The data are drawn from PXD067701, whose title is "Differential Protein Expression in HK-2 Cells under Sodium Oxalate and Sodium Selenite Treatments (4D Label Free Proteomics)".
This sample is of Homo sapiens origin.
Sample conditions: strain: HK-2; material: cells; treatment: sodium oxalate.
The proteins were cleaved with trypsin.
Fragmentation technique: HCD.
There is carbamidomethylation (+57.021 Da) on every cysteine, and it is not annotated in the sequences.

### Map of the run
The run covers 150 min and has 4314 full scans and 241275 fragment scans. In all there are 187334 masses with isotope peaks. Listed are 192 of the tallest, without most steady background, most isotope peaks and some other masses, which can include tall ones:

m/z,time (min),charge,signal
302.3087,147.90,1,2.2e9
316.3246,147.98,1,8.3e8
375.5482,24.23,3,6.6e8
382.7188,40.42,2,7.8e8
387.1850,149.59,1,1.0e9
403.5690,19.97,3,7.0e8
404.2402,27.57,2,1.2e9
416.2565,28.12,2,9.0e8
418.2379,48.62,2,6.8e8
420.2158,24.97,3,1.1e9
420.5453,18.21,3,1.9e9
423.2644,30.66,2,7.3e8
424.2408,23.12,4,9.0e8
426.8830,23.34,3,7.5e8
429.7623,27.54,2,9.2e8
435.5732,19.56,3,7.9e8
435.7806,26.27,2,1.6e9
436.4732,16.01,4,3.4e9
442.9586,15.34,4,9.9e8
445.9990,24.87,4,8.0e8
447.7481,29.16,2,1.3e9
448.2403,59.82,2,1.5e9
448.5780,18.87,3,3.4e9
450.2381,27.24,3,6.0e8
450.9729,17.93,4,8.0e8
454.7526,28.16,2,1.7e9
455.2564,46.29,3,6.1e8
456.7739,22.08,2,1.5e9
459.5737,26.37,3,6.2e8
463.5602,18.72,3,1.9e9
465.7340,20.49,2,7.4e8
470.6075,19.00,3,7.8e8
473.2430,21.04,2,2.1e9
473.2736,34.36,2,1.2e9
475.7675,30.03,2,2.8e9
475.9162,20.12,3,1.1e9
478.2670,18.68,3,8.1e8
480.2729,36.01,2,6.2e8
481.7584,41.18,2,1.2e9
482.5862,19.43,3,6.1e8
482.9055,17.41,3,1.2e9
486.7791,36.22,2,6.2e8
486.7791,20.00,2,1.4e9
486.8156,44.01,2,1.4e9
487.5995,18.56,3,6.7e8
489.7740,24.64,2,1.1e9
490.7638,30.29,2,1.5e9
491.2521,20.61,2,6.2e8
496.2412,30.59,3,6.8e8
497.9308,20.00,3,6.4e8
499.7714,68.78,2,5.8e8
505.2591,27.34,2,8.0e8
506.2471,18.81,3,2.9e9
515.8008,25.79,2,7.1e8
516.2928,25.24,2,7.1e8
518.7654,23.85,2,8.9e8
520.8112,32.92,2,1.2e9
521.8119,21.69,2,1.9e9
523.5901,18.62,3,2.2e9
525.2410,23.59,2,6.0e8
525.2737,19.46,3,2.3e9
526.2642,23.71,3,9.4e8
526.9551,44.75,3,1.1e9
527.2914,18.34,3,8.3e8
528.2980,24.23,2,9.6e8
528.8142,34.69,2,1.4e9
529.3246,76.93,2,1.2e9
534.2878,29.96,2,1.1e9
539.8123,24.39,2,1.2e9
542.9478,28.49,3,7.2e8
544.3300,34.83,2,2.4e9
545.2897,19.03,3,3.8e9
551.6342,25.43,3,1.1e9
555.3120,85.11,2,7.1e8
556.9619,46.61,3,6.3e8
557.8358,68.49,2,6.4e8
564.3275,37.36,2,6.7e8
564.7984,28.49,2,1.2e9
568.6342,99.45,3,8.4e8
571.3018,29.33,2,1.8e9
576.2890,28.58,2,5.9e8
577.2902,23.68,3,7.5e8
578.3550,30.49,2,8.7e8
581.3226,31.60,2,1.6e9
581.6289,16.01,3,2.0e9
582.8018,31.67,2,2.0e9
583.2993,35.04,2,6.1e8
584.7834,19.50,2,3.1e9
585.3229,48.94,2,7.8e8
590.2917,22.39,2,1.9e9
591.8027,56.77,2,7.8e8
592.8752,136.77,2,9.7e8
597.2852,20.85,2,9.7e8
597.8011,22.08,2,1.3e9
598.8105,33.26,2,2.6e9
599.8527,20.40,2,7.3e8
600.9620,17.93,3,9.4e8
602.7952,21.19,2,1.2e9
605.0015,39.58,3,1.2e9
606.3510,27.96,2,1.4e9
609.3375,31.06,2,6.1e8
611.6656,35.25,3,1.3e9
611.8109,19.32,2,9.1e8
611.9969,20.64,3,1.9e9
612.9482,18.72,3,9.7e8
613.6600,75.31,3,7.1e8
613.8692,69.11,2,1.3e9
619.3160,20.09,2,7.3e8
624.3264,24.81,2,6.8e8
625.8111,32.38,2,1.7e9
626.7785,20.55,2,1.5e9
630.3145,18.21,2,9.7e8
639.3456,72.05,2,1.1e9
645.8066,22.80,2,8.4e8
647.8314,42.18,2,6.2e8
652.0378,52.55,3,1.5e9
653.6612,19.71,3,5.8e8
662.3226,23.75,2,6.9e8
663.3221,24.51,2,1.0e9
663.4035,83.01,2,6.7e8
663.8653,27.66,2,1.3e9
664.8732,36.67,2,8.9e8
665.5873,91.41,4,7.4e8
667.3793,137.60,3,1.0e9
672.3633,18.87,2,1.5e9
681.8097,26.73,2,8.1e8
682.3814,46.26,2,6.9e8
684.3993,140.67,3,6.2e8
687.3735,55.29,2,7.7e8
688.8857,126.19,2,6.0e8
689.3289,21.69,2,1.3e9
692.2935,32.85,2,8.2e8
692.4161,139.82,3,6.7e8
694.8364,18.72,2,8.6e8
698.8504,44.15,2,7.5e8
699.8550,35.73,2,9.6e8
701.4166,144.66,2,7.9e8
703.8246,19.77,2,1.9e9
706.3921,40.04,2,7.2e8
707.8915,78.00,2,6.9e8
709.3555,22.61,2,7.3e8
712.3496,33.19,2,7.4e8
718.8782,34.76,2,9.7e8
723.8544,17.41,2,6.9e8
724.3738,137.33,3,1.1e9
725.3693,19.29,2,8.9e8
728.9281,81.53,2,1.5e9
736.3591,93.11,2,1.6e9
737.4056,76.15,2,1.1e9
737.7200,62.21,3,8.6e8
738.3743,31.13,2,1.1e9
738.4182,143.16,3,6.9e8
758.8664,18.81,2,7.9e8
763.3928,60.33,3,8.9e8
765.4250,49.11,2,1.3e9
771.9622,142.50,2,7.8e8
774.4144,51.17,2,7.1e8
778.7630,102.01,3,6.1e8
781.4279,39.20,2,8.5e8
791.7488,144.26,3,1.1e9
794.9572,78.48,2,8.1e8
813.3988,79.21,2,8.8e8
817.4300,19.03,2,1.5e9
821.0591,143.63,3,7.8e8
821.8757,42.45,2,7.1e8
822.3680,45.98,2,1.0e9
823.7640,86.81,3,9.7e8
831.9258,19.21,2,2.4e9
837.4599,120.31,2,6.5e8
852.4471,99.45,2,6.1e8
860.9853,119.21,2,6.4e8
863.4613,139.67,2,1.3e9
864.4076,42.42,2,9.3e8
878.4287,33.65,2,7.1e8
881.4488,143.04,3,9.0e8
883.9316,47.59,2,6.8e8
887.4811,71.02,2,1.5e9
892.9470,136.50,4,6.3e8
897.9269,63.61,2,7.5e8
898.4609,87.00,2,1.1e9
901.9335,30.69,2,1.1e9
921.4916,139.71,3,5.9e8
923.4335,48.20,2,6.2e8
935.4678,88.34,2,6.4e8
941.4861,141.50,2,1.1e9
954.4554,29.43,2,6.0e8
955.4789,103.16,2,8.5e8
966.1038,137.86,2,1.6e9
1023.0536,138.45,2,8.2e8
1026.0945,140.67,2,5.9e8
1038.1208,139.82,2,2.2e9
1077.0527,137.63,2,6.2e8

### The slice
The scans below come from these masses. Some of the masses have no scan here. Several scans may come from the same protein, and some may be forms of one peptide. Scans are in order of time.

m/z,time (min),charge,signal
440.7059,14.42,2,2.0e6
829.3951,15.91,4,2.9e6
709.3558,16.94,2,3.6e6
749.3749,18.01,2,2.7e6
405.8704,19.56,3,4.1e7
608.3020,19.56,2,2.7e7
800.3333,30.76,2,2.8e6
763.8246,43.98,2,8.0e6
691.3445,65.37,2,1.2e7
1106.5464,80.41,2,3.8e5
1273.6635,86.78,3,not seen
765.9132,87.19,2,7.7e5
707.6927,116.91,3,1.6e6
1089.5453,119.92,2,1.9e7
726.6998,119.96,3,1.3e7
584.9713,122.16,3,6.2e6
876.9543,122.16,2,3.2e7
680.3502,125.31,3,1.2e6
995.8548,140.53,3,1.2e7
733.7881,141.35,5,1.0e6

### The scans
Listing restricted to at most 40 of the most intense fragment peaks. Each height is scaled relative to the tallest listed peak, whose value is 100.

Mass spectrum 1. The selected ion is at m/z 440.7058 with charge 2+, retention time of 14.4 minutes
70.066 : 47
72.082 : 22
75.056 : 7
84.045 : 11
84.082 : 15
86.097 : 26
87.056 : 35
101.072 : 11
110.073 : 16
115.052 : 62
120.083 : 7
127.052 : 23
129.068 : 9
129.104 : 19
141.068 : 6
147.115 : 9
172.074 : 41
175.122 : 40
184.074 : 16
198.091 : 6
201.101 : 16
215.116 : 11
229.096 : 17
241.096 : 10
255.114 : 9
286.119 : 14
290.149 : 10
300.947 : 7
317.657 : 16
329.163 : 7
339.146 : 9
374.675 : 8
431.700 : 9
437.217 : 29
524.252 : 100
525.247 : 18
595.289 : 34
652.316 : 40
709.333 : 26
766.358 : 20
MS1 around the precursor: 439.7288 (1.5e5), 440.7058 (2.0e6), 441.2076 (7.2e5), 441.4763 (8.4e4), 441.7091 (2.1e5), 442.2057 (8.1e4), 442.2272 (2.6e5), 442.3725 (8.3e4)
Proposed sequence: GGGGGASFDR
P(correct): 99%
Protein: Heterogeneous nuclear ribonucleoprotein M (HNRNPM, P52272)
Ion assignments: y4 (524.252); b2 (115.052); b3 (172.074); y6 (652.316); y1 (175.122); a2 (87.056); y5 (595.289); y3 (437.217); y7 (709.333); y8 (766.358); b4 (229.096); y6-H2O^2 (317.657); a4 (201.101); b5 (286.119); GA-CO internal (101.072); y2 (290.149); prec-H2O^2 (431.700); GA internal (129.068); b6-H2O (339.146); y8-H2O^2 (374.675); Imm-F (120.083)

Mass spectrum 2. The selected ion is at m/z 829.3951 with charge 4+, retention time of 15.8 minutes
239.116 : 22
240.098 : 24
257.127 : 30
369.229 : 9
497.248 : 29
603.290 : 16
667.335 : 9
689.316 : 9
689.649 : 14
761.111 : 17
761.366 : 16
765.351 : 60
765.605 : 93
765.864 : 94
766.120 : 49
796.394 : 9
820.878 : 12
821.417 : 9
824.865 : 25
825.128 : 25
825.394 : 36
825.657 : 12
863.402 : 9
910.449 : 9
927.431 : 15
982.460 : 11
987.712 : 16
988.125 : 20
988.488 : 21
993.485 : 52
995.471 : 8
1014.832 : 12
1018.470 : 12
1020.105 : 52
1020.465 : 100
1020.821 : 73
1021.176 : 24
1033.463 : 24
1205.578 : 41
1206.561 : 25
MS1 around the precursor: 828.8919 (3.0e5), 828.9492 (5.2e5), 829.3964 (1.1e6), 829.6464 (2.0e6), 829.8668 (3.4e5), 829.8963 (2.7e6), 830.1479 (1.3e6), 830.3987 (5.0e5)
Proposed sequence: QQPPNSFSQQHSETQGAEKPDPESSHSPPR
P(correct): 60%
Close rivals: something else (confidence 40%)
Protein: Ubiquinone biosynthesis protein COQ9, mitochondrial (COQ9, O75208), if the peptide is right
Ion assignments: y9 (993.485); y11 (1205.578); b2 (257.127); y9^2 (497.248); prec-NH3^4 (825.128); y22-NH3^2 (1206.561); b2-NH3 (240.098); b2-H2O (239.116); y11^2 (603.290); y19^2 (1018.470); y12^2 (667.335); y3 (369.229); y17^2 (910.449)

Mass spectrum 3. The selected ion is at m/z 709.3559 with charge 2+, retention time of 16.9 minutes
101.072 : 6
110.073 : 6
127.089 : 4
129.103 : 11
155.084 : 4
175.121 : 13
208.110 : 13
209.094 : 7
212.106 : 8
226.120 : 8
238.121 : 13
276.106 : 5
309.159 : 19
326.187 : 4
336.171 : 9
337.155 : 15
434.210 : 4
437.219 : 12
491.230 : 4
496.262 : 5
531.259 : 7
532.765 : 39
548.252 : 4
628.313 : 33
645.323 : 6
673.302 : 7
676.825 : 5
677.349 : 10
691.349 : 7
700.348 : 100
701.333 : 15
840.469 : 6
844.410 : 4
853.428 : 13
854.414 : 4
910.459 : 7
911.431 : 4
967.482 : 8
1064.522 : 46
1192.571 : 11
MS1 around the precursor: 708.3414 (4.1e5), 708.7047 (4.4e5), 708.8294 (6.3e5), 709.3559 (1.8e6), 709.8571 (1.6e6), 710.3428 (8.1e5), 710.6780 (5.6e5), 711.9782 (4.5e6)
Proposed sequence: QPGAPGGPQPPGSDR
P(correct): 99%
Protein: Sphingosine-1-phosphate phosphatase 1 (SGPP1, Q9BX95)
Ion assignments: prec-H2O^2 (700.348); y11 (1064.522); y11^2 (532.765); y6 (628.313); PGGP internal (309.159); b4-NH3 (337.155); y1 (175.121); y8 (853.428); b2-H2O (208.110); PGGPQ internal (437.219); y13 (1192.571); b4-H2O (336.171); b2 (226.120); PGG internal (212.106); b11-NH3 (967.482); b2-NH3 (209.094); y5 (531.259); y9 (910.459); a1 (101.072); y14^2 (645.323); b7-NH3 (548.252); b6-NH3 (491.230); b5-NH3 (434.210); PG-CO internal (127.089); PG internal (155.084)

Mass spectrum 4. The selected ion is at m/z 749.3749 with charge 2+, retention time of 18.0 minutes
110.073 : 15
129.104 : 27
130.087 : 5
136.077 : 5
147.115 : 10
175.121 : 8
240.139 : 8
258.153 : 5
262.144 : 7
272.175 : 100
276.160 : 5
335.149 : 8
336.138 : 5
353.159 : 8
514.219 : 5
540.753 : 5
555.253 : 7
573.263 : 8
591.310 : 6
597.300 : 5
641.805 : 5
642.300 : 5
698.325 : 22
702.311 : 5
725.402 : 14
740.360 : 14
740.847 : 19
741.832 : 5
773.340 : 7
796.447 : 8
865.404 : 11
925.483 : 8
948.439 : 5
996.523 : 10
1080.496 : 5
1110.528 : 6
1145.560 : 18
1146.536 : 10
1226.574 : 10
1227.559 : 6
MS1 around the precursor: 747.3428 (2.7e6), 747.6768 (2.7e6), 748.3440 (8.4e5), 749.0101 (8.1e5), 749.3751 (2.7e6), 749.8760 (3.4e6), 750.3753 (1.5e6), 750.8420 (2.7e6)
Proposed sequence: EDEKAEAPLAGDPR
P(correct): 90%
Protein: Sphingosine-1-phosphate phosphatase 1 (SGPP1, Q9BX95)
Ion assignments: y2 (272.175); y7 (725.402); prec-H2O^2 (740.360); y10 (996.523); b12 (1226.574); b5 (573.263); y9 (925.483); y1 (175.121); y8 (796.447); b5-H2O (555.253); b7 (773.340)

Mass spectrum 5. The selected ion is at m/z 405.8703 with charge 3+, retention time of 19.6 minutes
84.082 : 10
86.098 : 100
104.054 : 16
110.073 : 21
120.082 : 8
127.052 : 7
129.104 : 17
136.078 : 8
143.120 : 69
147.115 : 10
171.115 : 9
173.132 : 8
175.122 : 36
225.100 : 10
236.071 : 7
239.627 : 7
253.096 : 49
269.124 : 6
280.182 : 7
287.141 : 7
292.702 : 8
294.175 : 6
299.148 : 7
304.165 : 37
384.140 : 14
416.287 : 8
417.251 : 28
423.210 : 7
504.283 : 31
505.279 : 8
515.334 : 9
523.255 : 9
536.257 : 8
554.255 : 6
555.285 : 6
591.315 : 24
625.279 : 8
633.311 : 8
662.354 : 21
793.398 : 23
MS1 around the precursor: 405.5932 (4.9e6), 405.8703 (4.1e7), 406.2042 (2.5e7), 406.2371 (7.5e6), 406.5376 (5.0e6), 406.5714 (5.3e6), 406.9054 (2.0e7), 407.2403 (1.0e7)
Proposed sequence: GLDHMASSIER
P(correct): 99%
Protein: Heterogeneous nuclear ribonucleoprotein M (HNRNPM, P52272)
Ion assignments: Imm-L/I (86.098); a2 (143.120); DH internal (253.096); y2 (304.165); y1 (175.122); y4 (504.283); y3 (417.251); y5 (591.315); y7 (793.398); y6 (662.354); Imm-H (110.073); Imm-M (104.054); DHM internal (384.140); DH-CO internal (225.100); b2 (171.115); y9^2 (523.255); b6 (625.279); b4 (423.210); y2-NH3 (287.141); b5 (554.255)

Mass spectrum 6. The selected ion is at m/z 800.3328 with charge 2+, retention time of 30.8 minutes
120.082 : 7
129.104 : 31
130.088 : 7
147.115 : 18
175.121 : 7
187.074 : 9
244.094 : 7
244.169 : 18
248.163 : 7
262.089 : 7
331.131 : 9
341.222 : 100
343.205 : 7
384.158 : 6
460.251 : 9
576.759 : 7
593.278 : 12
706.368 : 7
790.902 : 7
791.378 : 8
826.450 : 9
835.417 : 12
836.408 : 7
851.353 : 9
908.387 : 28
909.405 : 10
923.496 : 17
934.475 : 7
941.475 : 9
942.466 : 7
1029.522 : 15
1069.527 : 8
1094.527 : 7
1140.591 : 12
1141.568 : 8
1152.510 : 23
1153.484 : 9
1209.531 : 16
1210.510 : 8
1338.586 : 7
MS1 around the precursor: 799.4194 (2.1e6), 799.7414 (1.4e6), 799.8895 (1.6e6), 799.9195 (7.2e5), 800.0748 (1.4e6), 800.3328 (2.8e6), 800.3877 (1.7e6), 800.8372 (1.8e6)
Proposed sequence: GGM[Oxidation]EGPFGGGMENMGR
P(correct): 90%
Protein: Heterogeneous nuclear ribonucleoprotein M (HNRNPM, P52272)
Ion assignments: y9 (908.387); y11 (1152.510); y12 (1209.531); y13 (1338.586); Imm-F (120.082); b3 (262.089); y11^2 (576.759); y1 (175.121); b5-CH4SO (384.158)

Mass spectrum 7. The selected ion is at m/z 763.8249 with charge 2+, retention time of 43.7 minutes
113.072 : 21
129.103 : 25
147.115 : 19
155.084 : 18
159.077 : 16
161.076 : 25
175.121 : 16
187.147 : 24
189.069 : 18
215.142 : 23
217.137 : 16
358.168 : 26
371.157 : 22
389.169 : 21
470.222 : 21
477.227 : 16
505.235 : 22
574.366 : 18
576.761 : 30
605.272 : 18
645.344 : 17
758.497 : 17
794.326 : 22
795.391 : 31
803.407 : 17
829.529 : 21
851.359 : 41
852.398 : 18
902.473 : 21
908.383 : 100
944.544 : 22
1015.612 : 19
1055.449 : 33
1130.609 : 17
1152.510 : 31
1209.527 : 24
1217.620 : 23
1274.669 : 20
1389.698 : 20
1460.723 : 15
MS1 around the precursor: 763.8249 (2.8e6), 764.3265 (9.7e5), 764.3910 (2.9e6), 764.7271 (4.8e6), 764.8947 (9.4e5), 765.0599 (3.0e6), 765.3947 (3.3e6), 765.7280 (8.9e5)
Against scan 6, the neutral mass is about 73.02 Da lighter. Shared peaks include scan 6's y1, y9, y11, y11^2 and y12. Shifted by that mass: scan 6's b3 to 189.069 (b2 here).
Proposed sequence: GMEGPFGGGMENMGR
P(correct): 99%
Protein: Heterogeneous nuclear ribonucleoprotein M (HNRNPM, P52272)
Ion assignments: y9 (908.383); y8 (851.359); y10 (1055.449); y11 (1152.510); y11^2 (576.761); a2 (161.076); y12 (1209.527); y7 (794.326); y12^2 (605.272); b2 (189.069); y4 (477.227); y1 (175.121)

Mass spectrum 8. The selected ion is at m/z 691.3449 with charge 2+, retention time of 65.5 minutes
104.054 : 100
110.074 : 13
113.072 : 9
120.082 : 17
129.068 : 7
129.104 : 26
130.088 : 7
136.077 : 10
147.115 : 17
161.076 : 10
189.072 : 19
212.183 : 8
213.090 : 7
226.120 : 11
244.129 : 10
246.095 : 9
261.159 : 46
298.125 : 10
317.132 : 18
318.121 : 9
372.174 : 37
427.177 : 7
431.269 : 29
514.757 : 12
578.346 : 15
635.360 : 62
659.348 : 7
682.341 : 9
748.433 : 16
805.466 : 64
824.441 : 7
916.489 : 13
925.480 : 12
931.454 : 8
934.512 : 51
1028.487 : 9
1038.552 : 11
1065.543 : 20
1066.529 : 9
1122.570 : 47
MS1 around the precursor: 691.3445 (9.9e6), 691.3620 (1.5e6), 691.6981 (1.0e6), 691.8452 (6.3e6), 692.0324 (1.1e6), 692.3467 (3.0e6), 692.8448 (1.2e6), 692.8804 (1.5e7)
Proposed sequence: AGMGMEGIGFGINK
P(correct): 99%
Protein: Heterogeneous nuclear ribonucleoprotein M (HNRNPM, P52272)
Ion assignments: Imm-M (104.054); y8 (805.466); y6 (635.360); y9 (934.512); y11 (1122.570); y2 (261.159); y4 (431.269); y1-H2O (129.104); y10 (1065.543); GM internal (189.072); b4 (317.132); y1 (147.115); Imm-F (120.082); y7 (748.433); y5 (578.346); y9-H2O (916.489); y2-NH3 (244.129); GM-CO internal (161.076); prec-H2O^2 (682.341); GMG internal (246.095); y1-NH3 (130.088); b2 (129.068)

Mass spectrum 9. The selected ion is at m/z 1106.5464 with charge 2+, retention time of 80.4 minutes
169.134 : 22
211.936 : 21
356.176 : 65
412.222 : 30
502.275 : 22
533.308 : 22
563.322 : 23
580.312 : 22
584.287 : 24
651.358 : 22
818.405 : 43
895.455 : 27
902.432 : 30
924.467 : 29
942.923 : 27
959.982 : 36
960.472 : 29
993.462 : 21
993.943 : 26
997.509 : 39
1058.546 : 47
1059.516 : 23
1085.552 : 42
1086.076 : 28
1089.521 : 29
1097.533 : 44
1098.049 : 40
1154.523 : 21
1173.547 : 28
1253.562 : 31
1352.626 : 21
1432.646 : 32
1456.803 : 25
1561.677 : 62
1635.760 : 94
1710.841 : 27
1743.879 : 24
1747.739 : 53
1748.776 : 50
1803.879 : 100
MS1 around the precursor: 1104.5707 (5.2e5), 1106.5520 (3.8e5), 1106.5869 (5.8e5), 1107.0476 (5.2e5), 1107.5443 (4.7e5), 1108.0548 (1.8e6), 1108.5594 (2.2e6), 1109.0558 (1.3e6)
Proposed sequence: LLTHWEQMDYGLQFTSSR
P(correct): 90%
Protein: ORM1-like protein 2 (ORMDL2, Q53FV1)
Ion assignments: y13 (1561.677); y9 (1058.546); prec-H2O^2 (1097.533); y12 (1432.646); y10 (1173.547); y8 (895.455); y15^2 (942.923); b5 (651.358); y16^2 (993.462); b9 (1154.523)

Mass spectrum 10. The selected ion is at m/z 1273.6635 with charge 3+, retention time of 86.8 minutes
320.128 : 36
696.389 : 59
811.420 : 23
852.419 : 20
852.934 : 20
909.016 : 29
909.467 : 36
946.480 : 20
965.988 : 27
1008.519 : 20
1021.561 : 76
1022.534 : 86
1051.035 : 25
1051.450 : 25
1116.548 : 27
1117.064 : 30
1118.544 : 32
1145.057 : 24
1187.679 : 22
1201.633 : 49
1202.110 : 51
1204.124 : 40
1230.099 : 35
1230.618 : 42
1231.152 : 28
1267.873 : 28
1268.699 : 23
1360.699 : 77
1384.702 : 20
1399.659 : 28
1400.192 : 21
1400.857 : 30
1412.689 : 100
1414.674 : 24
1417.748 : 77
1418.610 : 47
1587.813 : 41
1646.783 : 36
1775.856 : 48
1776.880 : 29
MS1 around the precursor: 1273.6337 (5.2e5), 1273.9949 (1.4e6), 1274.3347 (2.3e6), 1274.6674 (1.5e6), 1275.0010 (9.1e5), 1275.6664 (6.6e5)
Proposed sequence: GDFFPPERPQQLPHGLGGIGMGLGPGGQPIDANHLNK
P(correct): 90%
Protein: Heterogeneous nuclear ribonucleoprotein M (HNRNPM, P52272)
Ion assignments: b12 (1412.689); b19^2 (1022.534); y13 (1360.699); y9 (1021.561); y6 (696.389); y18 (1775.856); y16 (1587.813); y25^2 (1204.124); b14 (1646.783); b3 (320.128); b24^2 (1230.099); b18^2 (965.988); b21^2 (1116.548); b20^2 (1051.035); b22^2 (1145.057); y7 (811.420); b15^2 (852.419); a12 (1384.702)

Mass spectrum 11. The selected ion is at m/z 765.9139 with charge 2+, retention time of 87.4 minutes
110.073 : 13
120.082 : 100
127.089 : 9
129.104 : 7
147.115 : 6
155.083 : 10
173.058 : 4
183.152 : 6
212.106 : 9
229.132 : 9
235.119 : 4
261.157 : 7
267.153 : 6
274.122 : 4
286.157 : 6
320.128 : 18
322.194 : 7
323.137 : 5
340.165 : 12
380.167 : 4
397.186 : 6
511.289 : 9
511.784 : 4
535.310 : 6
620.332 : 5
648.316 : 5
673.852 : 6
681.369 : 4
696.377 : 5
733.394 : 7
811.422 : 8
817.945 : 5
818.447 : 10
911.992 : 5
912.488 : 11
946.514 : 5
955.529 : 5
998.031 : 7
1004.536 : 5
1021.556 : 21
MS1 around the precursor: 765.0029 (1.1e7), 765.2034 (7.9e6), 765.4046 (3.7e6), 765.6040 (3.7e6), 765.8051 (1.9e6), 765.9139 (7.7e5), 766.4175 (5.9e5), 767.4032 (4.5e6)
Relative to scan 10, this peptide measures about 2288.16 Da lighter. Shared peaks include that scan's y6, y7 and y9.
Proposed sequence: LGPGGQPIDANHLNK
P(correct): 85%
Close rivals: something else (confidence 15%)
Protein: Heterogeneous nuclear ribonucleoprotein M (HNRNPM, P52272)
Ion assignments: y9 (1021.556); Imm-H (110.073); y4 (511.289); y7 (811.422); y2 (261.157); y1-H2O (129.104); y1 (147.115); y9-NH3 (1004.536); y6 (696.377)

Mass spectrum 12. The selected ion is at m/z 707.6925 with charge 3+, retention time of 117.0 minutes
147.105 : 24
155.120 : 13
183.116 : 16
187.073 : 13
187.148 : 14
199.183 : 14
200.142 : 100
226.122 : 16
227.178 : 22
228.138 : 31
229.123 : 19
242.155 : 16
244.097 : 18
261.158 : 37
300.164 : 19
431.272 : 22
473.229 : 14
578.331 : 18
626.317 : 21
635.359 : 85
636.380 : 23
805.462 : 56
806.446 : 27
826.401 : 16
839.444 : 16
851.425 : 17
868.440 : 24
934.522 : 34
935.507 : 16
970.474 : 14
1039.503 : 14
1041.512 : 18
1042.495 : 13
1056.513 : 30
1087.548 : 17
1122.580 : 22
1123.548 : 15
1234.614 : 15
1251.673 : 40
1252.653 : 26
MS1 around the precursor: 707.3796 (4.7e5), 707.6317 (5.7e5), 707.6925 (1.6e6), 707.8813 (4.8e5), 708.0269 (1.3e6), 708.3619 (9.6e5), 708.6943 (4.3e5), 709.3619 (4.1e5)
Relative to scan 8, this peptide measures about 739.38 Da heavier. Shared peaks include scan 8's y2, y4, y6, y8, y9 and y11. Shifted by that mass: scan 8's b2 to 868.440 (b10 here), b4 to 1056.513 (b12 here).
Proposed sequence: IGMGNIGPAGMGMEGIGFGINK
P(correct): 90%
Protein: Heterogeneous nuclear ribonucleoprotein M (HNRNPM, P52272)
Ion assignments: y6 (635.359); y8 (805.462); y2 (261.158); y9 (934.522); GIG internal (228.138); b12 (1056.513); b10 (868.440); y4 (431.272); y11 (1122.580); y5 (578.331); b10-NH3 (851.425); GPA internal (226.122); b5 (473.229)

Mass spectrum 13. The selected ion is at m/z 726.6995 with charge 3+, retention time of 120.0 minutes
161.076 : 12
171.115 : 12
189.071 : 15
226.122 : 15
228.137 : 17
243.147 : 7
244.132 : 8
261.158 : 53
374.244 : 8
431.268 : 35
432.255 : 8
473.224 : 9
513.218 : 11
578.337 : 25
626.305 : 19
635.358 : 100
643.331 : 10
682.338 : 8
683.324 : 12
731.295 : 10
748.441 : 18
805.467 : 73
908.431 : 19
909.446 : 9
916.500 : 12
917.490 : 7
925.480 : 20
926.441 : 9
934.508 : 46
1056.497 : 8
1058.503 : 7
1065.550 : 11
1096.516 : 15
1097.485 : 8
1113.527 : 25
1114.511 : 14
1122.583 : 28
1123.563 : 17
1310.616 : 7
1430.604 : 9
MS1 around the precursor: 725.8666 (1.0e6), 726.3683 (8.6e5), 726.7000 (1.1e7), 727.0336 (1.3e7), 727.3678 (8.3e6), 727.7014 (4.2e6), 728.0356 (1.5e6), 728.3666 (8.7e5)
Against scan 12, the neutral mass is about 57.02 Da heavier. Recurring here: scan 12's y2, y4, y5, y6, y8, y9 and y11. Shifted by that mass: that scan's b12 to 1113.527 (b13 here).
Proposed sequence: GIGMGNIGPAGMGMEGIGFGINK
P(correct): 99%
Protein: Heterogeneous nuclear ribonucleoprotein M (HNRNPM, P52272)
Ion assignments: y6 (635.358); y8 (805.467); y2 (261.158); y9 (934.508); y4 (431.268); y11 (1122.583); y5 (578.337); b13 (1113.527); b11-NH3 (908.431); b7-NH3 (626.305); y7 (748.441); b3 (228.137); GPA internal (226.122); b13-NH3 (1096.516); GM internal (189.071); y9-H2O (916.500); GM-CO internal (161.076); b2 (171.115); b8-NH3 (683.324); y10 (1065.550); b6-NH3 (513.218); b7 (643.331); y2-NH3 (244.132); b12 (1056.497); y3 (374.244); b8-H2O (682.338); y9-NH3 (917.490); y2-H2O (243.147)

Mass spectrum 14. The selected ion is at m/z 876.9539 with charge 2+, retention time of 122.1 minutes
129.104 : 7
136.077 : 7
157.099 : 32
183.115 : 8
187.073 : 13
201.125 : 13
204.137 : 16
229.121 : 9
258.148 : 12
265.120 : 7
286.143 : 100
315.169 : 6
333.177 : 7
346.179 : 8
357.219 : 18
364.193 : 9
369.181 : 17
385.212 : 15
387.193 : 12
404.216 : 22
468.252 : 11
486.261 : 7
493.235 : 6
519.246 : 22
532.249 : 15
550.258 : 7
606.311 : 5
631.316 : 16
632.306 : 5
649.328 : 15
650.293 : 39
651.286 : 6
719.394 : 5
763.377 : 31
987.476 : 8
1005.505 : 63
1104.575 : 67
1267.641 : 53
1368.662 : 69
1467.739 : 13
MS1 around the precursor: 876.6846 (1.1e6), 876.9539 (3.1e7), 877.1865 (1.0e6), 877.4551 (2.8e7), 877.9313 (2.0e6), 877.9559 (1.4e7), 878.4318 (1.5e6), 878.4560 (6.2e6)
Proposed sequence: VGEVTYVELLMDAEGK
P(correct): 99%
Protein: Heterogeneous nuclear ribonucleoprotein M (HNRNPM, P52272)
Ion assignments: b3 (286.143); y10 (1104.575); y9 (1005.505); y11 (1267.641); y6 (650.293); b2 (157.099); y7 (763.377); y5 (519.246); y4 (404.216); a4 (357.219); y2 (204.137); b6-H2O (631.316); b6 (649.328); b4 (385.212); GE internal (187.073); VT internal (201.125); y13 (1467.739); a3 (258.148); y4-NH3 (387.193); b5-H2O (468.252); EV internal (229.121); VTY internal (364.193); VT-H2O internal (183.115); VTY-H2O internal (346.179); TY internal (265.120); y3 (333.177); b5 (486.261); a2 (129.104); Imm-Y (136.077); y3-H2O (315.169); EVTY internal (493.235)

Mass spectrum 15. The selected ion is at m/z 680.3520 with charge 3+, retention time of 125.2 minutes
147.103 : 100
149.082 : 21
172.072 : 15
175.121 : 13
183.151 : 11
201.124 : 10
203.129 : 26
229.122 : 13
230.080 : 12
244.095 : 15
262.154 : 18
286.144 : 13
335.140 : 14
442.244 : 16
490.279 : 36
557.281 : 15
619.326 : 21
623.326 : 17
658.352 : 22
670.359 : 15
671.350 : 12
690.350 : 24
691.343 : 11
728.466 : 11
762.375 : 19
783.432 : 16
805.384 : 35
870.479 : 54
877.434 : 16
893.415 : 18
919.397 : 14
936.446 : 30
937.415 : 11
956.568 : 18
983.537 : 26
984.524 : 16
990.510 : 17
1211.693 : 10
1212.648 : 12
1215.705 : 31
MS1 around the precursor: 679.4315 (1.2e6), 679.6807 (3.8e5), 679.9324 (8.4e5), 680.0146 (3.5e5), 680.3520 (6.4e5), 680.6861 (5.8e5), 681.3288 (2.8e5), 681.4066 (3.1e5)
Against scan 14, the neutral mass is about 286.14 Da heavier. The peaks in common include that scan's b3. Moved by the same mass: that scan's y2 to 490.279 (y4 here), y3 to 619.326 (y5 here), y4 to 690.350 (y6 here), y5 to 805.384 (y7 here), y6 to 936.446 (y8 here).
Proposed sequence: VGEVTYVELLMDAEGK[Carbamyl]SR
P(correct): 90%
Protein: Heterogeneous nuclear ribonucleoprotein M (HNRNPM, P52272)
Ion assignments: y4 (490.279); y7 (805.384); y8 (936.446); y6 (690.350); y5 (619.326); y2 (262.154); b9 (990.510); b8 (877.434); y8-NH3 (919.397); y1 (175.121); b3 (286.144)

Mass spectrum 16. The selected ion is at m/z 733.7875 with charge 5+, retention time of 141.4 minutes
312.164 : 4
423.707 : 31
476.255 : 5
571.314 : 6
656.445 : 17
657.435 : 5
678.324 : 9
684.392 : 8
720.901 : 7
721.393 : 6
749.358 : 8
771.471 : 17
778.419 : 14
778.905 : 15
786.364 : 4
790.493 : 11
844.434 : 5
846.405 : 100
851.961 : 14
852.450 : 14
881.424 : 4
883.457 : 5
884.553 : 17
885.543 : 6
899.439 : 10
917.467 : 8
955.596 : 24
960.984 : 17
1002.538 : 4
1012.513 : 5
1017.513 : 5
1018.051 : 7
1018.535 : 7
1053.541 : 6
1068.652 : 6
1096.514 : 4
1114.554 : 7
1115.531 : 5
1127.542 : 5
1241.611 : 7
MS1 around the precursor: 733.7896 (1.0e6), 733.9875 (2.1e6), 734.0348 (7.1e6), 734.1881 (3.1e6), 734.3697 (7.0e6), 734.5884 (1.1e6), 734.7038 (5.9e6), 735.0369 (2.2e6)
Proposed sequence: none found

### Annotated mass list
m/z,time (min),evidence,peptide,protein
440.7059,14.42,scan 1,GGGGGASFDR,HNRNPM
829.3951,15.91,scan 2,QQPPNSFSQQHSETQGAEKPDPESSHSPPR (uncertain),"COQ9, if the peptide is right"
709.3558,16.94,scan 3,QPGAPGGPQPPGSDR,SGPP1
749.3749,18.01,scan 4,EDEKAEAPLAGDPR,SGPP1
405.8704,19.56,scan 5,GLDHMASSIER,HNRNPM
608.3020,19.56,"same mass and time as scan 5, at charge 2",GLDHMASSIER,HNRNPM
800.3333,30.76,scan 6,GGM[Oxidation]EGPFGGGMENMGR,HNRNPM
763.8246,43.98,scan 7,GMEGPFGGGMENMGR,HNRNPM
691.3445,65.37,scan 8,AGMGMEGIGFGINK,HNRNPM
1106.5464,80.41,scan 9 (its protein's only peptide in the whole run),LLTHWEQMDYGLQFTSSR,ORMDL2 (rests on one peptide)
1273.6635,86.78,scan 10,GDFFPPERPQQLPHGLGGIGMGLGPGGQPIDANHLNK,HNRNPM
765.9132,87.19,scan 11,LGPGGQPIDANHLNK,HNRNPM
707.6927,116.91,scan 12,IGMGNIGPAGMGMEGIGFGINK,HNRNPM
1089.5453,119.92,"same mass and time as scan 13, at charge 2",GIGMGNIGPAGMGMEGIGFGINK,HNRNPM
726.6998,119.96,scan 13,GIGMGNIGPAGMGMEGIGFGINK,HNRNPM
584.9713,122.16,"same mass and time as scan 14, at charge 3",VGEVTYVELLMDAEGK,HNRNPM
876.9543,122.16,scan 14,VGEVTYVELLMDAEGK,HNRNPM
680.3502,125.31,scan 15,VGEVTYVELLMDAEGK[Carbamyl]SR,HNRNPM
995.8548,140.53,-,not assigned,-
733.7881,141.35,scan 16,not assigned,-

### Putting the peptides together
- Scans 1, 5, 6, 7, 8, 10, 11, 12, 13, 14 and 15: 11 peptides of Heterogeneous nuclear ribonucleoprotein M (HNRNPM, P52272). These scans cover residues 95-112, 286-345, 347-362, 461-471 and 612-621 of its 730 residues.
- Scans 3 and 4: 2 peptides of Sphingosine-1-phosphate phosphatase 1 (SGPP1, Q9BX95). These scans cover residues 41-54 and 59-73 of its 441 residues.